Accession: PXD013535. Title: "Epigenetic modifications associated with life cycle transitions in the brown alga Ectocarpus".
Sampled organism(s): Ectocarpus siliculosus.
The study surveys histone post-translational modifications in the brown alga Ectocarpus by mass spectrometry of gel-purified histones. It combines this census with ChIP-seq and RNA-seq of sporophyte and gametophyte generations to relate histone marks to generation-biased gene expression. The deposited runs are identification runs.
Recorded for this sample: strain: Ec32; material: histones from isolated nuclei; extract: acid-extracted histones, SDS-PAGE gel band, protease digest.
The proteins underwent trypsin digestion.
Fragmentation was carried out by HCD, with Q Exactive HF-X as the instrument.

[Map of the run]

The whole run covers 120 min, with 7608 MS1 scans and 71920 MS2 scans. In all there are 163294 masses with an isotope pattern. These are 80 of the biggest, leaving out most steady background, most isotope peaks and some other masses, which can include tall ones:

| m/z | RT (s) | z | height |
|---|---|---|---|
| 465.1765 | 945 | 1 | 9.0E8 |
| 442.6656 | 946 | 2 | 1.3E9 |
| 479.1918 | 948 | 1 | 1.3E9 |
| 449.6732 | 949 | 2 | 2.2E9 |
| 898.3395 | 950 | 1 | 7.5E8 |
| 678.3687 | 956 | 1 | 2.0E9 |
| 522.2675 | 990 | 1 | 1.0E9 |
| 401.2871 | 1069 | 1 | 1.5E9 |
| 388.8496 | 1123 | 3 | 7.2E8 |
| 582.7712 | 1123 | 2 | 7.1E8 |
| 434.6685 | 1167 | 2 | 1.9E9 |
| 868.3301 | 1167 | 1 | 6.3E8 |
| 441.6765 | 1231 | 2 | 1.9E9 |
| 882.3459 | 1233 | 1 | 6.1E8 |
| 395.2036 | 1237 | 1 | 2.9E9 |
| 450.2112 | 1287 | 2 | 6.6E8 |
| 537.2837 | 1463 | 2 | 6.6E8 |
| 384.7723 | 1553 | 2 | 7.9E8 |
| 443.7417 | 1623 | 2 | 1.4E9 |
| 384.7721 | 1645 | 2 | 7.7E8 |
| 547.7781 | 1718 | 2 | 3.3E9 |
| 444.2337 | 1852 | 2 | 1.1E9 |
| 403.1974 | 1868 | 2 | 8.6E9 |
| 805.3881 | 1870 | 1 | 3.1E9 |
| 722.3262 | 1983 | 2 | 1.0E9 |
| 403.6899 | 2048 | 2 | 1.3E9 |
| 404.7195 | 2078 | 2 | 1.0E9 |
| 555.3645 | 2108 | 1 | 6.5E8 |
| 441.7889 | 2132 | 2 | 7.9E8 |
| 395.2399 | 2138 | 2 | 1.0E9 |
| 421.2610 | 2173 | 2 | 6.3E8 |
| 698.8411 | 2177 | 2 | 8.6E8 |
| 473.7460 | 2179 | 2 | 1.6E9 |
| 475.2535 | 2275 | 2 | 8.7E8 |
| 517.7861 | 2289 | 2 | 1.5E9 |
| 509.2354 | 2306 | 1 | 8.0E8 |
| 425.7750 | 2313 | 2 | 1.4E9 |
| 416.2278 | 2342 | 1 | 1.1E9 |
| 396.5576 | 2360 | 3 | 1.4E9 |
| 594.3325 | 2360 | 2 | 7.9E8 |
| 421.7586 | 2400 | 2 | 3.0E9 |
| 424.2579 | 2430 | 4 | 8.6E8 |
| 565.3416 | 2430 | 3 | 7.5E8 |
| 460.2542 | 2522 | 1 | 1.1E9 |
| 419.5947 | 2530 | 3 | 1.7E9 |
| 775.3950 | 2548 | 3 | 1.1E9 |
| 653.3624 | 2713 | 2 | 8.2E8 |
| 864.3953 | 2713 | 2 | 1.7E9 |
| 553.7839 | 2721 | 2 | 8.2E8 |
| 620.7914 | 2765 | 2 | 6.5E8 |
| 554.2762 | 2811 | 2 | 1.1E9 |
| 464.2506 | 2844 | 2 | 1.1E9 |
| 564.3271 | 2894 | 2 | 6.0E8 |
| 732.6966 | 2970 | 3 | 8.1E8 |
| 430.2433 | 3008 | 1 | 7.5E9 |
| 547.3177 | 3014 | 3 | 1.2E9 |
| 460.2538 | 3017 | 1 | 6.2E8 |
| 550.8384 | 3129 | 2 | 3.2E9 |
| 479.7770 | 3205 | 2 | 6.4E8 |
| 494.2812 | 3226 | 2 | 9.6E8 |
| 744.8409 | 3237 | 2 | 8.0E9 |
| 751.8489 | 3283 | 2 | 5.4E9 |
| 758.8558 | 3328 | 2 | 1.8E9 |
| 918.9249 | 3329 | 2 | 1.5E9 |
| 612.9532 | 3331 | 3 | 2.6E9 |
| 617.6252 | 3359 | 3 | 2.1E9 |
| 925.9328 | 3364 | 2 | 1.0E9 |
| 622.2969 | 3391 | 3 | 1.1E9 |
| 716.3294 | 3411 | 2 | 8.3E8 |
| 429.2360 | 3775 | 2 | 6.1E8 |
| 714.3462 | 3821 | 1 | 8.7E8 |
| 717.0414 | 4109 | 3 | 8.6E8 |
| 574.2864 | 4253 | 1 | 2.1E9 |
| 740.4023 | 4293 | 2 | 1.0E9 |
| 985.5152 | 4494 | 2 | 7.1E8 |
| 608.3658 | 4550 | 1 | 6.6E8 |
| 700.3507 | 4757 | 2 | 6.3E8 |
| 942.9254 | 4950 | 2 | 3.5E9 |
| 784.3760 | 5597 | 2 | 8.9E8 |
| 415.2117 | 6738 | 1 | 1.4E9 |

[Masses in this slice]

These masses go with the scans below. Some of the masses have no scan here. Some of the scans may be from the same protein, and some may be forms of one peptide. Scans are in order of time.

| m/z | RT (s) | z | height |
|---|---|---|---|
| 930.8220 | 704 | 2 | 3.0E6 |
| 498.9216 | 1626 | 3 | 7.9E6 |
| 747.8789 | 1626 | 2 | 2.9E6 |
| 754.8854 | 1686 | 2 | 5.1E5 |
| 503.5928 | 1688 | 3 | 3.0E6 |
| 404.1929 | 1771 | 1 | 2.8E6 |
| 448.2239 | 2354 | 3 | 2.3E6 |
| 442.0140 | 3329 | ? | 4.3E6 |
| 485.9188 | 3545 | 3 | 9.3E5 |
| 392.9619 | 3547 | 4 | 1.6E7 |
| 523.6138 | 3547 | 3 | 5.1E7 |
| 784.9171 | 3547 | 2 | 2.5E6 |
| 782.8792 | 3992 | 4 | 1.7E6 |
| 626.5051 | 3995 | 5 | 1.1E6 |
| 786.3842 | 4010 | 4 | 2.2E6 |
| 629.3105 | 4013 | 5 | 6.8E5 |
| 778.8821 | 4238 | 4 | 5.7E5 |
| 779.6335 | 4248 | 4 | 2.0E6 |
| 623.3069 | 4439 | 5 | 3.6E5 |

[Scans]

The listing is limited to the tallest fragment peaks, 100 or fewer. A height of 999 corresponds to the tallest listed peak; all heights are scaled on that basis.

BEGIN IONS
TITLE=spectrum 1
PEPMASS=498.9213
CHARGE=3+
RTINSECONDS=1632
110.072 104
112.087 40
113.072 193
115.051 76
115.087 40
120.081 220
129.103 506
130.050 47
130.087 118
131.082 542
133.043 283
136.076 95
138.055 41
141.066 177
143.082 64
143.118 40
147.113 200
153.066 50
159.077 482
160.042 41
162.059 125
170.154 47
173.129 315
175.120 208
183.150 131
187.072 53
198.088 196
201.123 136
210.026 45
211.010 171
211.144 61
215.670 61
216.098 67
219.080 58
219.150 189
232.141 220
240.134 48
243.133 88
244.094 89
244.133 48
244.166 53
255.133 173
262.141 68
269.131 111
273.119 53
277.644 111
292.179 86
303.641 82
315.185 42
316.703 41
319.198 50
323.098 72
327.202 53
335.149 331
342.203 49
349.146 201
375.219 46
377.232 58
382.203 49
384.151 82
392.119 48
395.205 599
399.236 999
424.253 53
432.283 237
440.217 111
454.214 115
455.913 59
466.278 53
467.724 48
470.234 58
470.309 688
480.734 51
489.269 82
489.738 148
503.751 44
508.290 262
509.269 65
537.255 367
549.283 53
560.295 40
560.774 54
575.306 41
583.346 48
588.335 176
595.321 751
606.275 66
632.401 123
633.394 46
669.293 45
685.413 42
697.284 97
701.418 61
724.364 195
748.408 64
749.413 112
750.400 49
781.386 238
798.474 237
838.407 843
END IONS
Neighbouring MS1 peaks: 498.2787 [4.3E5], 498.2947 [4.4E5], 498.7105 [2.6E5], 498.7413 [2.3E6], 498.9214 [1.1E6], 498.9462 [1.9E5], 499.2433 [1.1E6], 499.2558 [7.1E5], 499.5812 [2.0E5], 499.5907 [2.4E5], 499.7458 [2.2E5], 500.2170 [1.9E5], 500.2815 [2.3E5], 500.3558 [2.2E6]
Ion assignments: y1 +K at 147.113, y2 +D at 262.141, y4 +NL at 489.269, y5 +V at 588.335, y6 +I at 701.418, y7 +P at 798.474, b4 at 537.255, b4++ at 269.131, b5 +C(cam) at 697.284, b5++ at 349.146, b7++ +PI at 454.214, b8++ +V at 503.751, b9++ +N at 560.774, y1-H2O at 129.103, y1-NH3 at 130.087, y2-H2O at 244.133, a5 at 669.293, imm. H at 110.072, imm. R-NH3 at 112.087, imm. C(cam) at 133.043
Plausible peptides: {"NREHC(cam)PIVNLDK": 0.90}

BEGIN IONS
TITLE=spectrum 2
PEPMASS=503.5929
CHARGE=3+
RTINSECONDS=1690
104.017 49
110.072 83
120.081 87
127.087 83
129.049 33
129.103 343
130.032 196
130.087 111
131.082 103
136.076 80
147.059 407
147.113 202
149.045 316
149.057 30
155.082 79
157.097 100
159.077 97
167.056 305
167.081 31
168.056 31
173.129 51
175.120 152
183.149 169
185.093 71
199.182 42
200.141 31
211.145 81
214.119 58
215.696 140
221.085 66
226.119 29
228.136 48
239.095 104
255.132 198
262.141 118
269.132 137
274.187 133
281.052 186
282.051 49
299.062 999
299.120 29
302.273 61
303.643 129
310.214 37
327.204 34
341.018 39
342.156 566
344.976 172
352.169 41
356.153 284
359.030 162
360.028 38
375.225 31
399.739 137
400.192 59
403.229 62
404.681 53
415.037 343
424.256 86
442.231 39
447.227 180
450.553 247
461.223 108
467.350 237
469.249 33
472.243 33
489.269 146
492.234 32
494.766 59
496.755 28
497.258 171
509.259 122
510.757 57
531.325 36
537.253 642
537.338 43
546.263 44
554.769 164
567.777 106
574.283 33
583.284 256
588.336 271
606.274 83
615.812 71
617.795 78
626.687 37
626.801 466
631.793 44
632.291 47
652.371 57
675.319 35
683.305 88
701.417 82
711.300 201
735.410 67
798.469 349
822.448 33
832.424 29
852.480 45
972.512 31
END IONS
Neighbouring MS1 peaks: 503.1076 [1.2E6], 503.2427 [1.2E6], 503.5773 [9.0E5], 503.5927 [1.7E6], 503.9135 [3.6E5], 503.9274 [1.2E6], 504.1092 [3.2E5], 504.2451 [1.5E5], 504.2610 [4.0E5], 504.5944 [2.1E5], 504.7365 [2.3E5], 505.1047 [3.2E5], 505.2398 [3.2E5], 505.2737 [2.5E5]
Compared with scan 1, the neutral mass is about 14.01 Da heavier. Shared peaks include that scan's y1, y2, y4, y5, y6 and y7. Moved by the same mass, divided by the ion's charge: scan 1's b5 to 711.300, b5++ to 356.153, b7++ to 461.223, b8++ to 510.757, b9++ to 567.777.
Ion assignments: y1 +K at 147.113, y2 +D at 262.141, y3 +L at 375.225, y4 +N at 489.269, y5 +V at 588.336, y6 +I at 701.417, y7 +P at 798.469, y7++ at 399.739, b5 at 711.300, b5++ at 356.153, b6++ +P at 404.681, b7++ +I at 461.223, b8++ +V at 510.757, b9++ +N at 567.777, y1-H2O at 129.103, y1-NH3 at 130.087, y4-NH3 at 472.243, b10-NH3++ at 615.812, a5 at 683.305, imm. H at 110.072
Plausible peptides: {"NR(me)EHC(cam)PIVNLDK": 0.99}

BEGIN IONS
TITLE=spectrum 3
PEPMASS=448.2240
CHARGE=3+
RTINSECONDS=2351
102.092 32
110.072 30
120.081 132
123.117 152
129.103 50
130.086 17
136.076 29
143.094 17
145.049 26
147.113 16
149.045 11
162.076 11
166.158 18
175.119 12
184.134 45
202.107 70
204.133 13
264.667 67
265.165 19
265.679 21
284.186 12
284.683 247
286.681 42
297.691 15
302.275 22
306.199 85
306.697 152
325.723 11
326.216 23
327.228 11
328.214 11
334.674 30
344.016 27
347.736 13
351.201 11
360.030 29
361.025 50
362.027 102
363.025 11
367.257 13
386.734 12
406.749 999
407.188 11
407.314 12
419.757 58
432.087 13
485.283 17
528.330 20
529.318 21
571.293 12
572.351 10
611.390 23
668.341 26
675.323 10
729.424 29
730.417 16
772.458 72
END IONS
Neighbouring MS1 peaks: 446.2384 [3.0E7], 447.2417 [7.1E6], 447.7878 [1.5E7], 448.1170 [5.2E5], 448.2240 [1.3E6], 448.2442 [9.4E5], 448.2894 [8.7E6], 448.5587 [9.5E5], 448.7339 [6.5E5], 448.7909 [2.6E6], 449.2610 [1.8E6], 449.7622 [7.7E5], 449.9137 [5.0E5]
Ion assignments: y1 +K at 147.113, y2 +G at 204.133, y3 +F at 351.201, y5 +GY at 571.293, y6 +P at 668.341, y6++ at 334.674, b5 at 675.323, y1-H2O at 129.103, y1-NH3 at 130.086, imm. H at 110.072, imm. F at 120.081, imm. Y at 136.076
Plausible peptides: {"FDKFHPGYFGK": 0.70}

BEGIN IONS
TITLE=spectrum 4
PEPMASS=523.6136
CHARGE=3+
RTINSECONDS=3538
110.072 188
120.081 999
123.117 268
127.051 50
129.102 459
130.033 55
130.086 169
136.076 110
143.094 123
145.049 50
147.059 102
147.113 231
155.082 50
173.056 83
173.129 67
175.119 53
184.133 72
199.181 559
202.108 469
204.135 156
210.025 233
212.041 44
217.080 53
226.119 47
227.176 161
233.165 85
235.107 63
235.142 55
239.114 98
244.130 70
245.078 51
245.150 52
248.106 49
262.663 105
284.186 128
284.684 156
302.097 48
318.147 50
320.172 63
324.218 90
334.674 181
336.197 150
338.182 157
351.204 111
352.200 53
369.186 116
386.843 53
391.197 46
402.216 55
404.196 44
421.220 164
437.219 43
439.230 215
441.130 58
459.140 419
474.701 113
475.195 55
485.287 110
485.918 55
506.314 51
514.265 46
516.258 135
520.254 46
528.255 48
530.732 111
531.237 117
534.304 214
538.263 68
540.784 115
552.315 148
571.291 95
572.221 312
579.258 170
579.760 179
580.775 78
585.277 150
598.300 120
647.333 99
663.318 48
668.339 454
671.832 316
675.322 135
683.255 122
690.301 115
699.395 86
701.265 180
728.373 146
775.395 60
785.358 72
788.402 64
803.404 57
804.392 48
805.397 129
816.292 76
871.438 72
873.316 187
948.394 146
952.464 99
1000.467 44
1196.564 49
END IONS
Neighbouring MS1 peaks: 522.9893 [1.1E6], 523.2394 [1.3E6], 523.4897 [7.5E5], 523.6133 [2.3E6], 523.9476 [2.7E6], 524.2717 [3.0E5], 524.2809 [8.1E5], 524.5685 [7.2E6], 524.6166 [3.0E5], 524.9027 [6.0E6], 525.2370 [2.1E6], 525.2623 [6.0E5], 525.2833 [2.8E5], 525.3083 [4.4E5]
Ion assignments: y1 +K at 147.113, y2 +G at 204.135, y3 +F at 351.204, y4 +Y at 514.265, y5 +G at 571.291, y6 +P at 668.339, y6++ at 334.674, y7 +H at 805.397, y8 +F at 952.464, y9++ +K at 540.784, y10++ +D at 598.300, y11++ +F at 671.832, y12++ +L at 728.373, y12+++ at 485.918, b2 +IL at 227.176, y1-H2O at 129.102, y1-NH3 at 130.086, y11-NH3++ at 663.318, a2 at 199.181, int. PGY at 318.147, int. FDK at 391.197, int. DKFH at 528.255, int. FDKF at 538.263, imm. H at 110.072, imm. F at 120.081, imm. Y at 136.076
Plausible peptides: {"ILFDKFHPGYFGK": 0.99}

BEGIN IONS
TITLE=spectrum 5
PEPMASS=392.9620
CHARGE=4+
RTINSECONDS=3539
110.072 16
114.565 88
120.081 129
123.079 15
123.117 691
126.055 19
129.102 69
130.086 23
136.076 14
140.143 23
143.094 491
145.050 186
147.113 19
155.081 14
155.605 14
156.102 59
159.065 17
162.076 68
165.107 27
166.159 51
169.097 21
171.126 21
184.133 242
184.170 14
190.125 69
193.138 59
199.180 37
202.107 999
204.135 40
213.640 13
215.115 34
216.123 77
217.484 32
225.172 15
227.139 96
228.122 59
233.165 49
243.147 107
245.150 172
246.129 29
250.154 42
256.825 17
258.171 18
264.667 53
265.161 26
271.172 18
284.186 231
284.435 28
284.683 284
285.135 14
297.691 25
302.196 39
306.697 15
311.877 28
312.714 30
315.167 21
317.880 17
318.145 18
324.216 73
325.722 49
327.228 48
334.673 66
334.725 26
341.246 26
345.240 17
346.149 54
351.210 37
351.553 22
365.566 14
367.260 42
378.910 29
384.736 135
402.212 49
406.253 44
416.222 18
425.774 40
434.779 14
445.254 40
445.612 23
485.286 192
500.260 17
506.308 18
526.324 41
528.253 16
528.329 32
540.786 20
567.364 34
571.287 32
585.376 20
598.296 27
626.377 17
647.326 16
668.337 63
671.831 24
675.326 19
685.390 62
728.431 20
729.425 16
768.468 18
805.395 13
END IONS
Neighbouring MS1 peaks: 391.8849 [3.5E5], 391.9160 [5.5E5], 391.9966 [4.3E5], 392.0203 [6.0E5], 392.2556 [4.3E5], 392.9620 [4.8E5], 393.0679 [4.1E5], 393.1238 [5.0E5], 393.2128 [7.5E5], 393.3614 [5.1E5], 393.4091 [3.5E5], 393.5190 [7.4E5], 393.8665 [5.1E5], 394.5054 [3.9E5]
The same neutral mass as scan 4, at another charge and at about the same time. The peaks in common include scan 4's y2, y5, y6, y6++, y7, y9++, y10++ and y11++.
Ion assignments: y1 +K at 147.113, y2 +G at 204.135, y5 +GYF at 571.287, y6 +P at 668.337, y6++ at 334.673, y7 +H at 805.395, y9++ +KF at 540.786, y10++ +D at 598.296, y11++ +F at 671.831, y1-H2O at 129.102, y1-NH3 at 130.086, a2 at 199.180, imm. H at 110.072, imm. F at 120.081, imm. Y at 136.076
Plausible peptides: {"ILFDKFHPGYFGK": 0.90}

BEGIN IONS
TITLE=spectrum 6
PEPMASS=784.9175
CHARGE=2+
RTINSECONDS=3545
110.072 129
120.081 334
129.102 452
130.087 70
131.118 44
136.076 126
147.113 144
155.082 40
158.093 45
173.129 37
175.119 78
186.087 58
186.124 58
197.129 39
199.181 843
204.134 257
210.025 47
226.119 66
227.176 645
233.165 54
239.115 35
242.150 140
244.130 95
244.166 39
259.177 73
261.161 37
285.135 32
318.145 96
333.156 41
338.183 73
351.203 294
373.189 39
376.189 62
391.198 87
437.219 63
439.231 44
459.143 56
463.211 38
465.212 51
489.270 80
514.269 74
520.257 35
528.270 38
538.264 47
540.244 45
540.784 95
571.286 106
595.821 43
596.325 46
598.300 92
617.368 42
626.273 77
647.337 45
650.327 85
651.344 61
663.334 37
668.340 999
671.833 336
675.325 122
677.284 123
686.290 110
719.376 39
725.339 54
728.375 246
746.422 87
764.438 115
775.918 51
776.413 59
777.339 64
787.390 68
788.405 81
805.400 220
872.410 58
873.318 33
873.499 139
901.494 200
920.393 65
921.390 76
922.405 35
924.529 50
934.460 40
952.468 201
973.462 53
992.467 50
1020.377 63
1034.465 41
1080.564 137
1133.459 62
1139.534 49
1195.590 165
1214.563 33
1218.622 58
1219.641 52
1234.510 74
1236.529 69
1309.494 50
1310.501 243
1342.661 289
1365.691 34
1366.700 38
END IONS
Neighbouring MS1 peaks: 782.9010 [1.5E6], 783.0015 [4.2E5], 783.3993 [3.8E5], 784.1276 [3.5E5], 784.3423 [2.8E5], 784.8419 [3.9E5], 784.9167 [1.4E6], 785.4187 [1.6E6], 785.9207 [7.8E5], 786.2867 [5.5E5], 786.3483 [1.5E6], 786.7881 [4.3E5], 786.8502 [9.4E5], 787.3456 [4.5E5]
Same neutral mass as scan 4, at another charge and at about the same time. Shared peaks include that scan's y5, y6, y7, y8, y9++, y10++, y11++ and y12++.
Ion assignments: y1 +K at 147.113, y2 +G at 204.134, y3 +F at 351.203, y4 +Y at 514.269, y5 +G at 571.286, y6 +P at 668.340, y7 +H at 805.400, y8 +F at 952.468, y9 +K at 1080.564, y9++ at 540.784, y10 +D at 1195.590, y10++ at 598.300, y11 +F at 1342.661, y11++ at 671.833, y12++ +L at 728.375, b2 +IL at 227.176, b4 +FD at 489.270, b5 +K at 617.368, b6 +F at 764.438, b7 +H at 901.494, b10 +PGY at 1218.622, b11 +F at 1365.691, y1-H2O at 129.102, y1-NH3 at 130.087, y2-H2O at 186.124, y12-H2O++ at 719.376, b6-H2O at 746.422, a2 at 199.181, a7 at 873.499, p-H2O++ at 775.918, int. PG at 155.082, int. LF-CO at 233.165, int. DK at 244.130, int. LF at 261.161, int. FH at 285.135, int. PGY at 318.145, int. LFD at 376.189, int. FDK at 391.198, int. PGYF at 465.212, int. FDKF at 538.264, imm. H at 110.072, imm. F at 120.081, imm. Y at 136.076, p-H2O++ isotope at 776.413, b11 isotope at 1366.700
Plausible peptides: {"ILFDKFHPGYFGK": 0.99}

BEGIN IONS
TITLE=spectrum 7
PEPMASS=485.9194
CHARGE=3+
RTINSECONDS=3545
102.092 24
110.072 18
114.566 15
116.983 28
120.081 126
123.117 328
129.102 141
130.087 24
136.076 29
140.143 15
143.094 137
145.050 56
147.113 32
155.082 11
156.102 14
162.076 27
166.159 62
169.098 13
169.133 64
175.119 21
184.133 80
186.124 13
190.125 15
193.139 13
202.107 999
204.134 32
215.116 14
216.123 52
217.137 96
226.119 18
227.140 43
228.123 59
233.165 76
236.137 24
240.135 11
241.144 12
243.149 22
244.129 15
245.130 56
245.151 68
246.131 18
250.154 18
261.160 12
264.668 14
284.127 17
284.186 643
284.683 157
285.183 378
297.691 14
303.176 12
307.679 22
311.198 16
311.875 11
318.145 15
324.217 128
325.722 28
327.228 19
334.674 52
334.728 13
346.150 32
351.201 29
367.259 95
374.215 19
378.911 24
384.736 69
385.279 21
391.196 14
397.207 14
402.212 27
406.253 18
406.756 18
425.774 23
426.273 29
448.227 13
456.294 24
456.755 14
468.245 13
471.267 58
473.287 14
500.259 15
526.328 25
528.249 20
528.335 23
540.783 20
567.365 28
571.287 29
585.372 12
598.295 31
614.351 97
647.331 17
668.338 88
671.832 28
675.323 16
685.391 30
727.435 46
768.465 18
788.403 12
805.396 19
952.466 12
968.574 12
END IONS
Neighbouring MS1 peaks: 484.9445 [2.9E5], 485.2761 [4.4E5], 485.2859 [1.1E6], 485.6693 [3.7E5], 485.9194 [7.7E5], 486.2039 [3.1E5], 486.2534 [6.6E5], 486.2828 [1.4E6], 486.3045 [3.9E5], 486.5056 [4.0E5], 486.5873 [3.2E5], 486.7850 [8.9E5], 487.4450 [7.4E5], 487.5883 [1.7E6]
Compared with scan 5, the neutral mass is about 113.08 Da lighter. The two peak together, so the shorter may have broken off the longer in the ion source. The peaks in common include scan 5's y2, y5, y6, y6++, y7, y9++, y10++ and y11++.
Ion assignments: y1 +K at 147.113, y2 +G at 204.134, y3 +F at 351.201, y5 +GY at 571.287, y6 +P at 668.338, y6++ at 334.674, y7 +H at 805.396, y8 +F at 952.466, y9++ +K at 540.783, y10++ +D at 598.295, y11++ +F at 671.832, y11+++ at 448.227, b2 +LF at 261.160, b6 at 788.403, y1-H2O at 129.102, y1-NH3 at 130.087, y2-H2O at 186.124, b2-H2O at 243.149, b4-NH3++ at 244.129, a2 at 233.165, imm. H at 110.072, imm. F at 120.081, imm. Y at 136.076
Plausible peptides: {"LFDKFHPGYFGK": 0.90}

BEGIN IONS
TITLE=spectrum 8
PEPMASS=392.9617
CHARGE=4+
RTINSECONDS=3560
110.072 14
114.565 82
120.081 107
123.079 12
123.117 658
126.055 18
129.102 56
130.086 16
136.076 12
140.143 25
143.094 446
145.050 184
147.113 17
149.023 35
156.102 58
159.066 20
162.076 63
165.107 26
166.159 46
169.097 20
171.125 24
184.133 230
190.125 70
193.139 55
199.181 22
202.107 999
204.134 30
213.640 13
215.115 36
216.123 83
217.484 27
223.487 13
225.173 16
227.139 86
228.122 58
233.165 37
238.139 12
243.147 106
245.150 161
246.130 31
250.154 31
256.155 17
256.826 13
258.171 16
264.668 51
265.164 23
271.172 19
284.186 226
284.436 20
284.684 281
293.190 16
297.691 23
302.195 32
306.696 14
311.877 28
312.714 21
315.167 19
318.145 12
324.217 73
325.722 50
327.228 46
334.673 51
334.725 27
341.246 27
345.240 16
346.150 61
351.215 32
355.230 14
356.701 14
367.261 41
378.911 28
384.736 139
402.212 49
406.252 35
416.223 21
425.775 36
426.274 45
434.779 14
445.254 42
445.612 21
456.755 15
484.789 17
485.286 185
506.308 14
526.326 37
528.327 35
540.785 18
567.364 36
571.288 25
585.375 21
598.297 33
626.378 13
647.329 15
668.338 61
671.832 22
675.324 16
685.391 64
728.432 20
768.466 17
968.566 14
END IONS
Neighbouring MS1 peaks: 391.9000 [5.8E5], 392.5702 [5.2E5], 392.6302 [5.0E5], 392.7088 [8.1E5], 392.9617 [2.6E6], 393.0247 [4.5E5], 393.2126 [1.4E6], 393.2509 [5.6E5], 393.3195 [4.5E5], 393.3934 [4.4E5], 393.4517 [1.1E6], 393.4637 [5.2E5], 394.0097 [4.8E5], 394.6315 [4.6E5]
Same precursor as scan 5 and at about the same time. Recurring here: that scan's y1, y2, y5, y6, y6++, y9++, y10++ and y11++.
Ion assignments: y1 +K at 147.113, y2 +G at 204.134, y5 +GYF at 571.288, y6 +P at 668.338, y6++ at 334.673, y9++ +KFH at 540.785, y10++ +D at 598.297, y11++ +F at 671.832, y1-H2O at 129.102, y1-NH3 at 130.086, a2 at 199.181, imm. H at 110.072, imm. F at 120.081, imm. Y at 136.076
Plausible peptides: {"ILFDKFHPGYFGK": 0.90}

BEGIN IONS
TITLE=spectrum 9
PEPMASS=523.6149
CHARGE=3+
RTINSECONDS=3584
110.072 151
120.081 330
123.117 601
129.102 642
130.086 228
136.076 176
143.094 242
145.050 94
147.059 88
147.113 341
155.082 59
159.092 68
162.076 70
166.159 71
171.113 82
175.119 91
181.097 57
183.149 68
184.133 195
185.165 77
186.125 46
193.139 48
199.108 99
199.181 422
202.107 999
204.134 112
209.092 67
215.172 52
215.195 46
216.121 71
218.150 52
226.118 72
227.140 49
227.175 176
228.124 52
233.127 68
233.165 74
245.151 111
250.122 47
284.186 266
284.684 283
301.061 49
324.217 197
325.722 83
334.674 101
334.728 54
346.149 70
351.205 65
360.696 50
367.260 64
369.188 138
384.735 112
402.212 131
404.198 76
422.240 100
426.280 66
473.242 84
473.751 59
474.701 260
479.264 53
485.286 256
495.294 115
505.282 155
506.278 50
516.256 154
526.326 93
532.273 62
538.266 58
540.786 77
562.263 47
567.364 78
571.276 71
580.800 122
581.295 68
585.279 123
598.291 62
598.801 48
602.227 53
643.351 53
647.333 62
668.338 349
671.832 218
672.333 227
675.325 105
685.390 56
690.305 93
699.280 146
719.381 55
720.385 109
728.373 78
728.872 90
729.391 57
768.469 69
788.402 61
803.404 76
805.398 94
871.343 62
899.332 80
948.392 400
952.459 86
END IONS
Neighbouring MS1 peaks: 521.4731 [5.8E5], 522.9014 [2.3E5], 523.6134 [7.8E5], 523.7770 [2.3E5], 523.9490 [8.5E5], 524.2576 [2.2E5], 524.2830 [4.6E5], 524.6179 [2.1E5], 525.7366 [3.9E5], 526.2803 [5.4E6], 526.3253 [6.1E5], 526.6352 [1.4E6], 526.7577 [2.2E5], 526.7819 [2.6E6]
Same neutral mass as scan 6, in a different charge state. Shared peaks include that scan's y3, y6, y7, y8, y9++, y10++, y11++ and y12++.
Ion assignments: y1 +K at 147.113, y2 +G at 204.134, y3 +F at 351.205, y6 +PGY at 668.338, y6++ at 334.674, y7 +H at 805.398, y8 +F at 952.459, y9++ +K at 540.786, y10++ +D at 598.291, y11++ +F at 671.832, y12++ +L at 728.373, b2 +IL at 227.175, y1-H2O at 129.102, y1-NH3 at 130.086, y2-H2O at 186.125, y9-NH3++ at 532.273, a2 at 199.181, int. FDKF at 538.266, imm. H at 110.072, imm. F at 120.081, imm. Y at 136.076, y11++ isotope at 672.333, y12++ isotope at 728.872
Plausible peptides: {"ILFDKFHPGYFGK": 0.99}

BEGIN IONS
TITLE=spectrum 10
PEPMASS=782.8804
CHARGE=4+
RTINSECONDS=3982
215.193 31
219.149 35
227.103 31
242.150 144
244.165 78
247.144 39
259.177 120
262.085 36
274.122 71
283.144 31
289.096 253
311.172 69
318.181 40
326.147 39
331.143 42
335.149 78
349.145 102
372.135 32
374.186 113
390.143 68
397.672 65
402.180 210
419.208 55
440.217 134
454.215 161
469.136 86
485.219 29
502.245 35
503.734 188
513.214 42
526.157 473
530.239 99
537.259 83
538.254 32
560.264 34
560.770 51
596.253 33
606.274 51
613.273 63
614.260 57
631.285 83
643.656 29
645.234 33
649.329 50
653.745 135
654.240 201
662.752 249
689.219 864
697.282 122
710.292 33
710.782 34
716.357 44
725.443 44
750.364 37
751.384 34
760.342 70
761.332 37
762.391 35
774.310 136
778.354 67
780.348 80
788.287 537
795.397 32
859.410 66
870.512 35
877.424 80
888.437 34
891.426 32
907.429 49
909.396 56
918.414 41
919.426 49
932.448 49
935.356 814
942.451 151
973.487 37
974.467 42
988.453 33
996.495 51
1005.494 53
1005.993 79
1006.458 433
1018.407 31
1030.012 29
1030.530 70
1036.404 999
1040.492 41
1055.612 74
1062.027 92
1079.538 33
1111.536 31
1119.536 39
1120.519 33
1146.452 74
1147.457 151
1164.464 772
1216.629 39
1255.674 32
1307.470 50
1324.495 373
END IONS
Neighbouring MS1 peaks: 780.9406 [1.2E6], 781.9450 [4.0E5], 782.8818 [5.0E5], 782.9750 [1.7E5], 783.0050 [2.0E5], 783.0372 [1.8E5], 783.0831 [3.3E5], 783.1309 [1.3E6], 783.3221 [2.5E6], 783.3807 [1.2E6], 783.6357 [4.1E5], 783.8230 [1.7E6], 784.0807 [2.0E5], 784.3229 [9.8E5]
Against scan 1, this peptide measures about 1633.75 Da heavier. Shared peaks include that scan's b4, b5, b5++, b7++ and b9++.
Ion assignments: y7 at 780.348, y8 +E at 909.396, y9 +P at 1006.458, y9++ at 503.734, y10 +L at 1119.536, y10++ at 560.264, y19++ at 1111.536, y21++ +PI at 1216.629, b4 at 537.259, b5 +C(cam) at 697.282, b5++ at 349.145, b6++ +P at 397.672, b7 +I at 907.429, b7++ at 454.215, b9 +VN at 1120.519, b9++ at 560.770, b9+++ at 374.186, b14++ at 888.437, b16++ +SM(ox) at 1005.494, b17++ +L at 1062.027, y7-CH4SO at 716.357, y9-CH4SO at 942.451, y9-H2O at 988.453, y13-H2O++ at 761.332, b16-H2O++ at 996.495, b16++ isotope at 1005.993
Plausible peptides: {"NREHC(cam)PIVNLDKLWSM(ox)LPEGTM(ox)EQAK": 0.90}

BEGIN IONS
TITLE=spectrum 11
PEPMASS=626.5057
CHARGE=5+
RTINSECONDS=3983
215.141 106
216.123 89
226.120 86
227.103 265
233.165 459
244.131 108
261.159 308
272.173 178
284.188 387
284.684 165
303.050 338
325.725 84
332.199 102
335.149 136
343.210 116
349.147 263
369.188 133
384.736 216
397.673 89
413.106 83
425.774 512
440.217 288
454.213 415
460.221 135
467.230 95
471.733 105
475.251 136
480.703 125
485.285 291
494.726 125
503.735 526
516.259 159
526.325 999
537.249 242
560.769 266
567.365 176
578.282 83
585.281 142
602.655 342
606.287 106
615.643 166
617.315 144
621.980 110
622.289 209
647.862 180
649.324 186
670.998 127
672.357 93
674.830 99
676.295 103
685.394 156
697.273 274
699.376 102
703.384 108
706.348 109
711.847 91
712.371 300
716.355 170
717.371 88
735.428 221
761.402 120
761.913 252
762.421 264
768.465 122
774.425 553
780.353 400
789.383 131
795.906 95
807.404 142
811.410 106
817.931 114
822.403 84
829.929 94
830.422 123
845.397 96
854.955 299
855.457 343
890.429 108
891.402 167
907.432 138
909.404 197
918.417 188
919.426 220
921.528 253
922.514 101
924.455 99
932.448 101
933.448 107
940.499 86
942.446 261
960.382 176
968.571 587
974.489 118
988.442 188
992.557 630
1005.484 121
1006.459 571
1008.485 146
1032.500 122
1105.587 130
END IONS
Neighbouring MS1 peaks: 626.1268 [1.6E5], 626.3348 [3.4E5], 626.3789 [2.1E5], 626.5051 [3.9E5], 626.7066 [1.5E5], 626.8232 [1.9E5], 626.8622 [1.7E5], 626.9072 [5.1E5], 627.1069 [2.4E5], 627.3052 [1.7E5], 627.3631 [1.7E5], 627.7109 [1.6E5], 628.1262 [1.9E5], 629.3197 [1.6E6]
The same neutral mass as scan 10, at another charge and at about the same time. Shared peaks include that scan's b7, b7++, b9++, b16++, y7, y8, y9 and y9++.
Ion assignments: y4 at 475.251, y5 +M(ox) at 622.289, y7 +GT at 780.353, y8 +E at 909.404, y9 +P at 1006.459, y9++ at 503.735, y21+++ at 811.410, b4 at 537.249, b5 +C(cam) at 697.273, b5++ at 349.147, b6++ +P at 397.673, b7 +I at 907.432, b7++ at 454.213, b9++ +VN at 560.769, b10++ +L at 617.315, b11++ +D at 674.830, b16++ at 1005.484, y7-CH4SO at 716.355, y8-CH4SO at 845.397, y8-H2O at 891.402, y9-H2O at 988.442, y9-CH4SO++ at 471.733, y9-H2O++ at 494.726
Plausible peptides: {"NREHC(cam)PIVNLDKLWSM(ox)LPEGTM(ox)EQAK": 0.99}

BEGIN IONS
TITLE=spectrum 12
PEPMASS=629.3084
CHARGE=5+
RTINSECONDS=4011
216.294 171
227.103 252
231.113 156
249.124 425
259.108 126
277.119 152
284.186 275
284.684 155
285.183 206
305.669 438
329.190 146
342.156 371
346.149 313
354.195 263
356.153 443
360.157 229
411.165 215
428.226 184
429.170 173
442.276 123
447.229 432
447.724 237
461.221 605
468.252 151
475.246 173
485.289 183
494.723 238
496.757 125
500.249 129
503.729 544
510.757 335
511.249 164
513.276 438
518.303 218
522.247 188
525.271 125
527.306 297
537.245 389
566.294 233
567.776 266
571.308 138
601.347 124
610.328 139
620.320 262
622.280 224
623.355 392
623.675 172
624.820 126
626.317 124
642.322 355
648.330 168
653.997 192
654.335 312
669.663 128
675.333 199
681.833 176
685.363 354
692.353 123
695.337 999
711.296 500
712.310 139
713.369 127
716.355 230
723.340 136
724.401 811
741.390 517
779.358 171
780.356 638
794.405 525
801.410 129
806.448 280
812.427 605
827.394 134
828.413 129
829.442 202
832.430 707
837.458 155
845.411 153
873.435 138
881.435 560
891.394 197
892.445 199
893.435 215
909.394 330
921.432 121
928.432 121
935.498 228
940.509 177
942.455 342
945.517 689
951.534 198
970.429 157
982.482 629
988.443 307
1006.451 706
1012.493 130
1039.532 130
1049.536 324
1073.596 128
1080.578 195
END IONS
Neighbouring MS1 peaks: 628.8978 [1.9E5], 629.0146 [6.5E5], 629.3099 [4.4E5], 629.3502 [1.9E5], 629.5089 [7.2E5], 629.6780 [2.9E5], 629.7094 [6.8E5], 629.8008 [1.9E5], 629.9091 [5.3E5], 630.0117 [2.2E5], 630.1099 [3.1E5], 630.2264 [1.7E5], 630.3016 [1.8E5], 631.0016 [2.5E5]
Relative to scan 10, this peptide measures about 14.01 Da heavier. Recurring here: scan 10's y7, y8, y9 and y9++. Shifted by that mass, divided by the ion's charge: scan 10's b5 to 711.296, b5++ to 356.153, b7 to 921.432, b7++ to 461.221, b9++ to 567.776.
Ion assignments: y4 at 475.246, y5 +M(ox) at 622.280, y6 +T at 723.340, y7 +G at 780.356, y8 +E at 909.394, y9 +P at 1006.451, y9++ at 503.729, b5 at 711.296, b5++ at 356.153, b7 +PI at 921.432, b7++ at 461.221, b8++ +V at 510.757, b9++ +N at 567.776, b11++ +LD at 681.833, b15+++ at 626.317, b16++ +M(ox) at 1012.493, b16+++ at 675.333, y7-CH4SO at 716.355, y8-H2O at 891.394, y9-CH4SO at 942.455, y9-H2O at 988.443, y9-H2O++ at 494.723, a7 at 893.435
Plausible peptides: {"NR(me)EHC(cam)PIVNLDKLWSM(ox)LPEGTM(ox)EQAK": 0.99}

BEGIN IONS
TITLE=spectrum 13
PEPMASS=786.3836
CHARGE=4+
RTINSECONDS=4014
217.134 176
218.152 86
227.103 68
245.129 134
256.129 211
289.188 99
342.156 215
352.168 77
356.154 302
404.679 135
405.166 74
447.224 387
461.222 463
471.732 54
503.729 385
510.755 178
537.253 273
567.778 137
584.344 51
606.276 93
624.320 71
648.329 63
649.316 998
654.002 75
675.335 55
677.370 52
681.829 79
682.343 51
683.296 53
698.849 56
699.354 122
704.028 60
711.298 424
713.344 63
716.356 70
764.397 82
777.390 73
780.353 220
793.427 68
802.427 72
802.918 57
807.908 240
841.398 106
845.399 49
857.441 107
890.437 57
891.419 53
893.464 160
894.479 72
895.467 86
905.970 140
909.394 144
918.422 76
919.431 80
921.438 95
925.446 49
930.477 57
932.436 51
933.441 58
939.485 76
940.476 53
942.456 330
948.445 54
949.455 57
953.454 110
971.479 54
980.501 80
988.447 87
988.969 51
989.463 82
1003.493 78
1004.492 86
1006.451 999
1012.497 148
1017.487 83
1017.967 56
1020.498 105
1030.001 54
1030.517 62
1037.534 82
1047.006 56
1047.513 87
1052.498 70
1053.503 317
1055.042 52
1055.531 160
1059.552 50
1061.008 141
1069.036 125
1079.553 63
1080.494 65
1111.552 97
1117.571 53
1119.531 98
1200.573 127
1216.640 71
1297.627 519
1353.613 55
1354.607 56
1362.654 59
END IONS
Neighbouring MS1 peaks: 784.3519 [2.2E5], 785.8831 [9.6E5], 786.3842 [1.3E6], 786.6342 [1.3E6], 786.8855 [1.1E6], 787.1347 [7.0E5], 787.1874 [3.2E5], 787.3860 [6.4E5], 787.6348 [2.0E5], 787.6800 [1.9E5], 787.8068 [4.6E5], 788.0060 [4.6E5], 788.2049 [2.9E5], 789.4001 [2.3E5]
Same neutral mass as scan 12, at another charge and at about the same time. Shared peaks include scan 12's b9++, b11++, b16++, b16+++, y7, y8, y9 and y9++.
Ion assignments: y2 +AK at 218.152, y7 at 780.353, y8 +E at 909.394, y9 +P at 1006.451, y9++ at 503.729, y10 +L at 1119.531, y12 +SM(ox) at 1353.613, y16++ at 948.445, y19++ +VNL at 1111.552, y24+++ at 953.454, b5 at 711.298, b5++ at 356.154, b6++ +P at 404.679, b7 +I at 921.438, b7++ at 461.222, b8 +V at 1020.498, b8++ at 510.755, b9++ +N at 567.778, b10++ +L at 624.320, b11 +D at 1362.654, b11++ at 681.829, b13++ +KL at 802.427, b14++ +W at 895.467, b16++ +SM(ox) at 1012.497, b16+++ at 675.335, b17++ +L at 1069.036, b18++ +P at 1117.571, y7-CH4SO at 716.356, y8-CH4SO at 845.399, y9-CH4SO at 942.456, y9-H2O at 988.447, y9-CH4SO++ at 471.732, y10-CH4SO at 1055.531, y18-NH3++ at 1053.503, y19-CH4SO++ at 1079.553, b8-NH3 at 1003.493, b13-H2O++ at 793.427, b15-NH3++ at 930.477, int. PE at 227.103, b8-NH3 isotope at 1004.492, y12 isotope at 1354.607
Plausible peptides: {"NR(me)EHC(cam)PIVNLDKLWSM(ox)LPEGTM(ox)EQAK": 0.99}

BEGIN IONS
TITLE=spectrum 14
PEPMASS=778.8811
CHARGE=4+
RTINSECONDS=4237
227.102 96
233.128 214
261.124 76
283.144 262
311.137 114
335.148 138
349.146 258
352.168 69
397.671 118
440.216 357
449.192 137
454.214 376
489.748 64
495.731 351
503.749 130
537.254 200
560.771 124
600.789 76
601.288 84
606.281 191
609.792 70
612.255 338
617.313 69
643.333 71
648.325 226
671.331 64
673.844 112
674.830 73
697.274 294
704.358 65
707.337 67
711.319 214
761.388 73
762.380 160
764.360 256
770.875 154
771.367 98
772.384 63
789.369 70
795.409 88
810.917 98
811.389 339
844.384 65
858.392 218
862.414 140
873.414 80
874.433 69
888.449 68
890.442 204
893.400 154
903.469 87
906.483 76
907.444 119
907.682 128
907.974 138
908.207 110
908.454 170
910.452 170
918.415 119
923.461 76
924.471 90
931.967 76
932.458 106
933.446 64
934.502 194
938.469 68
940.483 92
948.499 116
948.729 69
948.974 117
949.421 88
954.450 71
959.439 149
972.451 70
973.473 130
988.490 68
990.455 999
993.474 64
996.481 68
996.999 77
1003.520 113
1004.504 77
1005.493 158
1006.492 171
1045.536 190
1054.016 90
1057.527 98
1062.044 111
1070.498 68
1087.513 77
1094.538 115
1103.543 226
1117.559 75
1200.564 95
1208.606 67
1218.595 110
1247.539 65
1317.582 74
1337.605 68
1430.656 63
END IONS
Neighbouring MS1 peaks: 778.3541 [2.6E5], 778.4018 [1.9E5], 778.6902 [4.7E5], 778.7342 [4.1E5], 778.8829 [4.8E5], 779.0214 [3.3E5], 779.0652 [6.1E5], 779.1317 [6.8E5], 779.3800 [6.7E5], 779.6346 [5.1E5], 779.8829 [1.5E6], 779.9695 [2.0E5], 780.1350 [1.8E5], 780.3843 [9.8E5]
Compared with scan 11, the neutral mass is about 16.00 Da lighter. Shared peaks include scan 11's b5, b5++, b6++, b7++, b9++, b10++, b11++ and b16++. Shifted by that mass, divided by the ion's charge: that scan's y5 to 606.281, y7 to 764.360, y8 to 893.400, y9 to 990.455, y9++ to 495.731.
Ion assignments: y5 at 606.281, y6 +T at 707.337, y7 +G at 764.360, y8 +E at 893.400, y9 +P at 990.455, y9++ at 495.731, y10 +L at 1103.543, y12 +SM(ox) at 1337.605, y17++ at 996.999, y18++ +N at 1054.016, y21++ +PIV at 1208.606, b4 at 537.254, b5 +C(cam) at 697.274, b5++ at 349.146, b6++ +P at 397.671, b7++ +I at 454.214, b8 +V at 1006.492, b8++ at 503.749, b9++ +N at 560.771, b10++ +L at 617.313, b11++ +D at 674.830, b13++ +KL at 795.409, b14++ +W at 888.449, b15++ +S at 931.967, b16++ +M(ox) at 1005.493, b17++ +L at 1062.044, y9-H2O at 972.451, y15-NH3++ at 874.433, y19-H2O++ at 1094.538, b8-H2O at 988.490, b15-NH3++ at 923.461, b16-H2O++ at 996.481
Plausible peptides: {"NREHC(cam)PIVNLDKLWSM(ox)LPEGTMEQAK": 0.99}

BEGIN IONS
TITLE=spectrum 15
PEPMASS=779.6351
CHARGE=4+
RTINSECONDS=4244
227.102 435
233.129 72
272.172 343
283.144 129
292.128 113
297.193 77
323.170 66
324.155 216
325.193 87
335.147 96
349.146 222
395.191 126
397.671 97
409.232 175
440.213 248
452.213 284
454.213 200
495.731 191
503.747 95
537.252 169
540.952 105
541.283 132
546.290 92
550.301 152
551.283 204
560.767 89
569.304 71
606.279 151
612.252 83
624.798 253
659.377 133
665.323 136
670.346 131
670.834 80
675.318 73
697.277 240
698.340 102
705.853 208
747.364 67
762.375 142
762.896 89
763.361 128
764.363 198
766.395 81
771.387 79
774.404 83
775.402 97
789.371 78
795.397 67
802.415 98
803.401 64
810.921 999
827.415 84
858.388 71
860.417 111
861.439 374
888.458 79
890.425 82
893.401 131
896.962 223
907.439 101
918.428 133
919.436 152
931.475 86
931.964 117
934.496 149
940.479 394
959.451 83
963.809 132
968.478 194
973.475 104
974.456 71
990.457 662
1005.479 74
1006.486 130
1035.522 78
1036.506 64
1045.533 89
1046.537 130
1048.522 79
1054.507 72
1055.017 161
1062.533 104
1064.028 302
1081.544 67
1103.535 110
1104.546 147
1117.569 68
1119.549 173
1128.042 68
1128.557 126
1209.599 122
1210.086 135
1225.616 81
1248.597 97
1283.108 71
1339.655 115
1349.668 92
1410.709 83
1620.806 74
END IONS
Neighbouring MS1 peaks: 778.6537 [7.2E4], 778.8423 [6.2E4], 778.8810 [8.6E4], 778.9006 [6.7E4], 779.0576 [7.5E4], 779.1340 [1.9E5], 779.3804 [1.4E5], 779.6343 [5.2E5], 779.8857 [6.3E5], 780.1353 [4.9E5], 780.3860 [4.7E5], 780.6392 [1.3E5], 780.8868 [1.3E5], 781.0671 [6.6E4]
Ion assignments: y7 at 764.363, y8 +E at 893.401, y9 +P at 990.457, y9++ at 495.731, y10 +L at 1103.535, b4 at 537.252, b5 +C(cam) at 697.277, b5++ at 349.146, b6++ +P at 397.671, b7++ +I at 454.213, b8 +V at 1006.486, b8++ at 503.747, b9++ +N at 560.767, b14++ at 888.458, b15++ +S at 931.964, b16++ +M(ox) at 1005.479, y10 isotope at 1104.546
Plausible peptides: {"NREHC(cam)PIVNLDKLWSM(ox)LPEGTMEQAK selected as M+3": 0.90}

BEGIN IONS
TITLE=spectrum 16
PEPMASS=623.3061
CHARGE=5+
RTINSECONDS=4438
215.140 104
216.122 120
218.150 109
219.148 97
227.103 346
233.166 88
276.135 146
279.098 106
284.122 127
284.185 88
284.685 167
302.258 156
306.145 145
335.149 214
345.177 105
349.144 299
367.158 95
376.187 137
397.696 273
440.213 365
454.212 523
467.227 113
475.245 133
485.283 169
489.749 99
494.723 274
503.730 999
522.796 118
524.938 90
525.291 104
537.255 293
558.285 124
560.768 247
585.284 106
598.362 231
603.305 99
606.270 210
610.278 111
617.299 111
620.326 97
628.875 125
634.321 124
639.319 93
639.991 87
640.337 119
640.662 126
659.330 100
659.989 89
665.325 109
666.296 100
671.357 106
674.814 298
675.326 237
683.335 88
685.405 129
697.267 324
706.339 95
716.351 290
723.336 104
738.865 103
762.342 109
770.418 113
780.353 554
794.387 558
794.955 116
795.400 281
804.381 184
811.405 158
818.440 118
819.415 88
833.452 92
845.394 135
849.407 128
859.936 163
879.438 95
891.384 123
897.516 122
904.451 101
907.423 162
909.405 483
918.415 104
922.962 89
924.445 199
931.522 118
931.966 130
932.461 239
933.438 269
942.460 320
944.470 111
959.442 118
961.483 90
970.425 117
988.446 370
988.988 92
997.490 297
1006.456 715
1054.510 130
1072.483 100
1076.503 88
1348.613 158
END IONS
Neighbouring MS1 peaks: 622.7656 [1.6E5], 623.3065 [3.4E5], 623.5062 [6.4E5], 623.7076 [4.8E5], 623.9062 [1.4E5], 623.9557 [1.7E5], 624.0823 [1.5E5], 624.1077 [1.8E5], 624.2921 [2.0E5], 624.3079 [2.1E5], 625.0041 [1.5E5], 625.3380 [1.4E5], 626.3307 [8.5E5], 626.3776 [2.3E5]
Same neutral mass as scan 14, at another charge, but 3 min later. A modification may sit on another residue here, which would move the fragments between the two sites. Shared peaks include that scan's b4, b5++, b7++, b9++, b11++, b13++ and b15++.
Ion assignments: y2 +AK at 218.150, y4 +EQ at 475.245, y6 +TM(ox) at 723.336, y7 +G at 780.353, y8 +E at 909.405, y9 +P at 1006.456, y9++ at 503.730, y13++ at 762.342, b4 at 537.255, b5++ +C(cam) at 349.144, b7 +PI at 907.423, b7++ at 454.212, b9++ +VN at 560.768, b11++ +LD at 674.814, b12++ +K at 738.865, b13++ +L at 795.400, b15++ +WS at 931.966, b16++ +M at 997.490, b16+++ at 665.325, y5-CH4SO at 558.285, y6-CH4SO at 659.330, y7-CH4SO at 716.351, y8-CH4SO at 845.394, y8-H2O at 891.384, y9-H2O at 988.446, y9-H2O++ at 494.723, b14-H2O++ at 879.438, b15-H2O++ at 922.962, b16-NH3++ at 988.988, int. PEG at 284.122, b15++ isotope at 932.461
Plausible peptides: {"NREHC(cam)PIVNLDKLWSMLPEGTM(ox)EQAK": 0.99}
Further peaks fit a co-eluting peptide: GFAFVEFYDPGDAAHAR, 3+, precursor 623.96. Ions: b3 at 276.135, y5 at 525.291, y8 at 794.387, y10 at 1072.483

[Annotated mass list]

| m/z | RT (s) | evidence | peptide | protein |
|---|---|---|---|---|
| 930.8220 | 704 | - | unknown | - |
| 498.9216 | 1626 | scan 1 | NREHC(cam)PIVNLDK | Large ribosomal subunit protein uL15/eL18 domain-containing protein (D7FX12) |
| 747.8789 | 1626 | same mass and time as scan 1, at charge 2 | NREHC(cam)PIVNLDK | Large ribosomal subunit protein uL15/eL18 domain-containing protein (D7FX12) |
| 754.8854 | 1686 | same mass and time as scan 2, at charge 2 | NR(me)EHC(cam)PIVNLDK | Large ribosomal subunit protein uL15/eL18 domain-containing protein (D7FX12) |
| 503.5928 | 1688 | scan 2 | NR(me)EHC(cam)PIVNLDK | Large ribosomal subunit protein uL15/eL18 domain-containing protein (D7FX12) |
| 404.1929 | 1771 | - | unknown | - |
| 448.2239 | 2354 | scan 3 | FDKFHPGYFGK (uncertain) | Large ribosomal subunit protein uL15/eL18 domain-containing protein (D7FX12), if the peptide is right |
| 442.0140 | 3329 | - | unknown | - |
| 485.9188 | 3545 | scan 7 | LFDKFHPGYFGK | Large ribosomal subunit protein uL15/eL18 domain-containing protein (D7FX12) |
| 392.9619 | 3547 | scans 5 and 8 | ILFDKFHPGYFGK | Large ribosomal subunit protein uL15/eL18 domain-containing protein (D7FX12) |
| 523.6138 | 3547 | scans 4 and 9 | ILFDKFHPGYFGK | Large ribosomal subunit protein uL15/eL18 domain-containing protein (D7FX12) |
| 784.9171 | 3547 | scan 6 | ILFDKFHPGYFGK | Large ribosomal subunit protein uL15/eL18 domain-containing protein (D7FX12) |
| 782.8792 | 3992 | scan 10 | NREHC(cam)PIVNLDKLWSM(ox)LPEGTM(ox)EQAK | Large ribosomal subunit protein uL15/eL18 domain-containing protein (D7FX12) |
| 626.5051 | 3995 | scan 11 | NREHC(cam)PIVNLDKLWSM(ox)LPEGTM(ox)EQAK | Large ribosomal subunit protein uL15/eL18 domain-containing protein (D7FX12) |
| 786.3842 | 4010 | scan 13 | NR(me)EHC(cam)PIVNLDKLWSM(ox)LPEGTM(ox)EQAK | Large ribosomal subunit protein uL15/eL18 domain-containing protein (D7FX12) |
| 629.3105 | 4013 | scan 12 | NR(me)EHC(cam)PIVNLDKLWSM(ox)LPEGTM(ox)EQAK | Large ribosomal subunit protein uL15/eL18 domain-containing protein (D7FX12) |
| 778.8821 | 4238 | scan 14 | NREHC(cam)PIVNLDKLWSM(ox)LPEGTMEQAK | Large ribosomal subunit protein uL15/eL18 domain-containing protein (D7FX12) |
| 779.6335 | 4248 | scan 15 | NREHC(cam)PIVNLDKLWSM(ox)LPEGTMEQAK selected as M+3 | Large ribosomal subunit protein uL15/eL18 domain-containing protein (D7FX12) |
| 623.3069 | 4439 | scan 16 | NREHC(cam)PIVNLDKLWSMLPEGTM(ox)EQAK | Large ribosomal subunit protein uL15/eL18 domain-containing protein (D7FX12) |

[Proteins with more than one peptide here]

- Scans 1, 2, 4, 5, 6, 7, 8, 9, 10, 11, 12, 13, 14, 15 and 16: 4 peptides of Large ribosomal subunit protein uL15/eL18 domain-containing protein (Esi_0032_0042, D7FX12). These scans cover residues 43-55 and 66-91 of its 147 residues. Scan 3 may belong here too.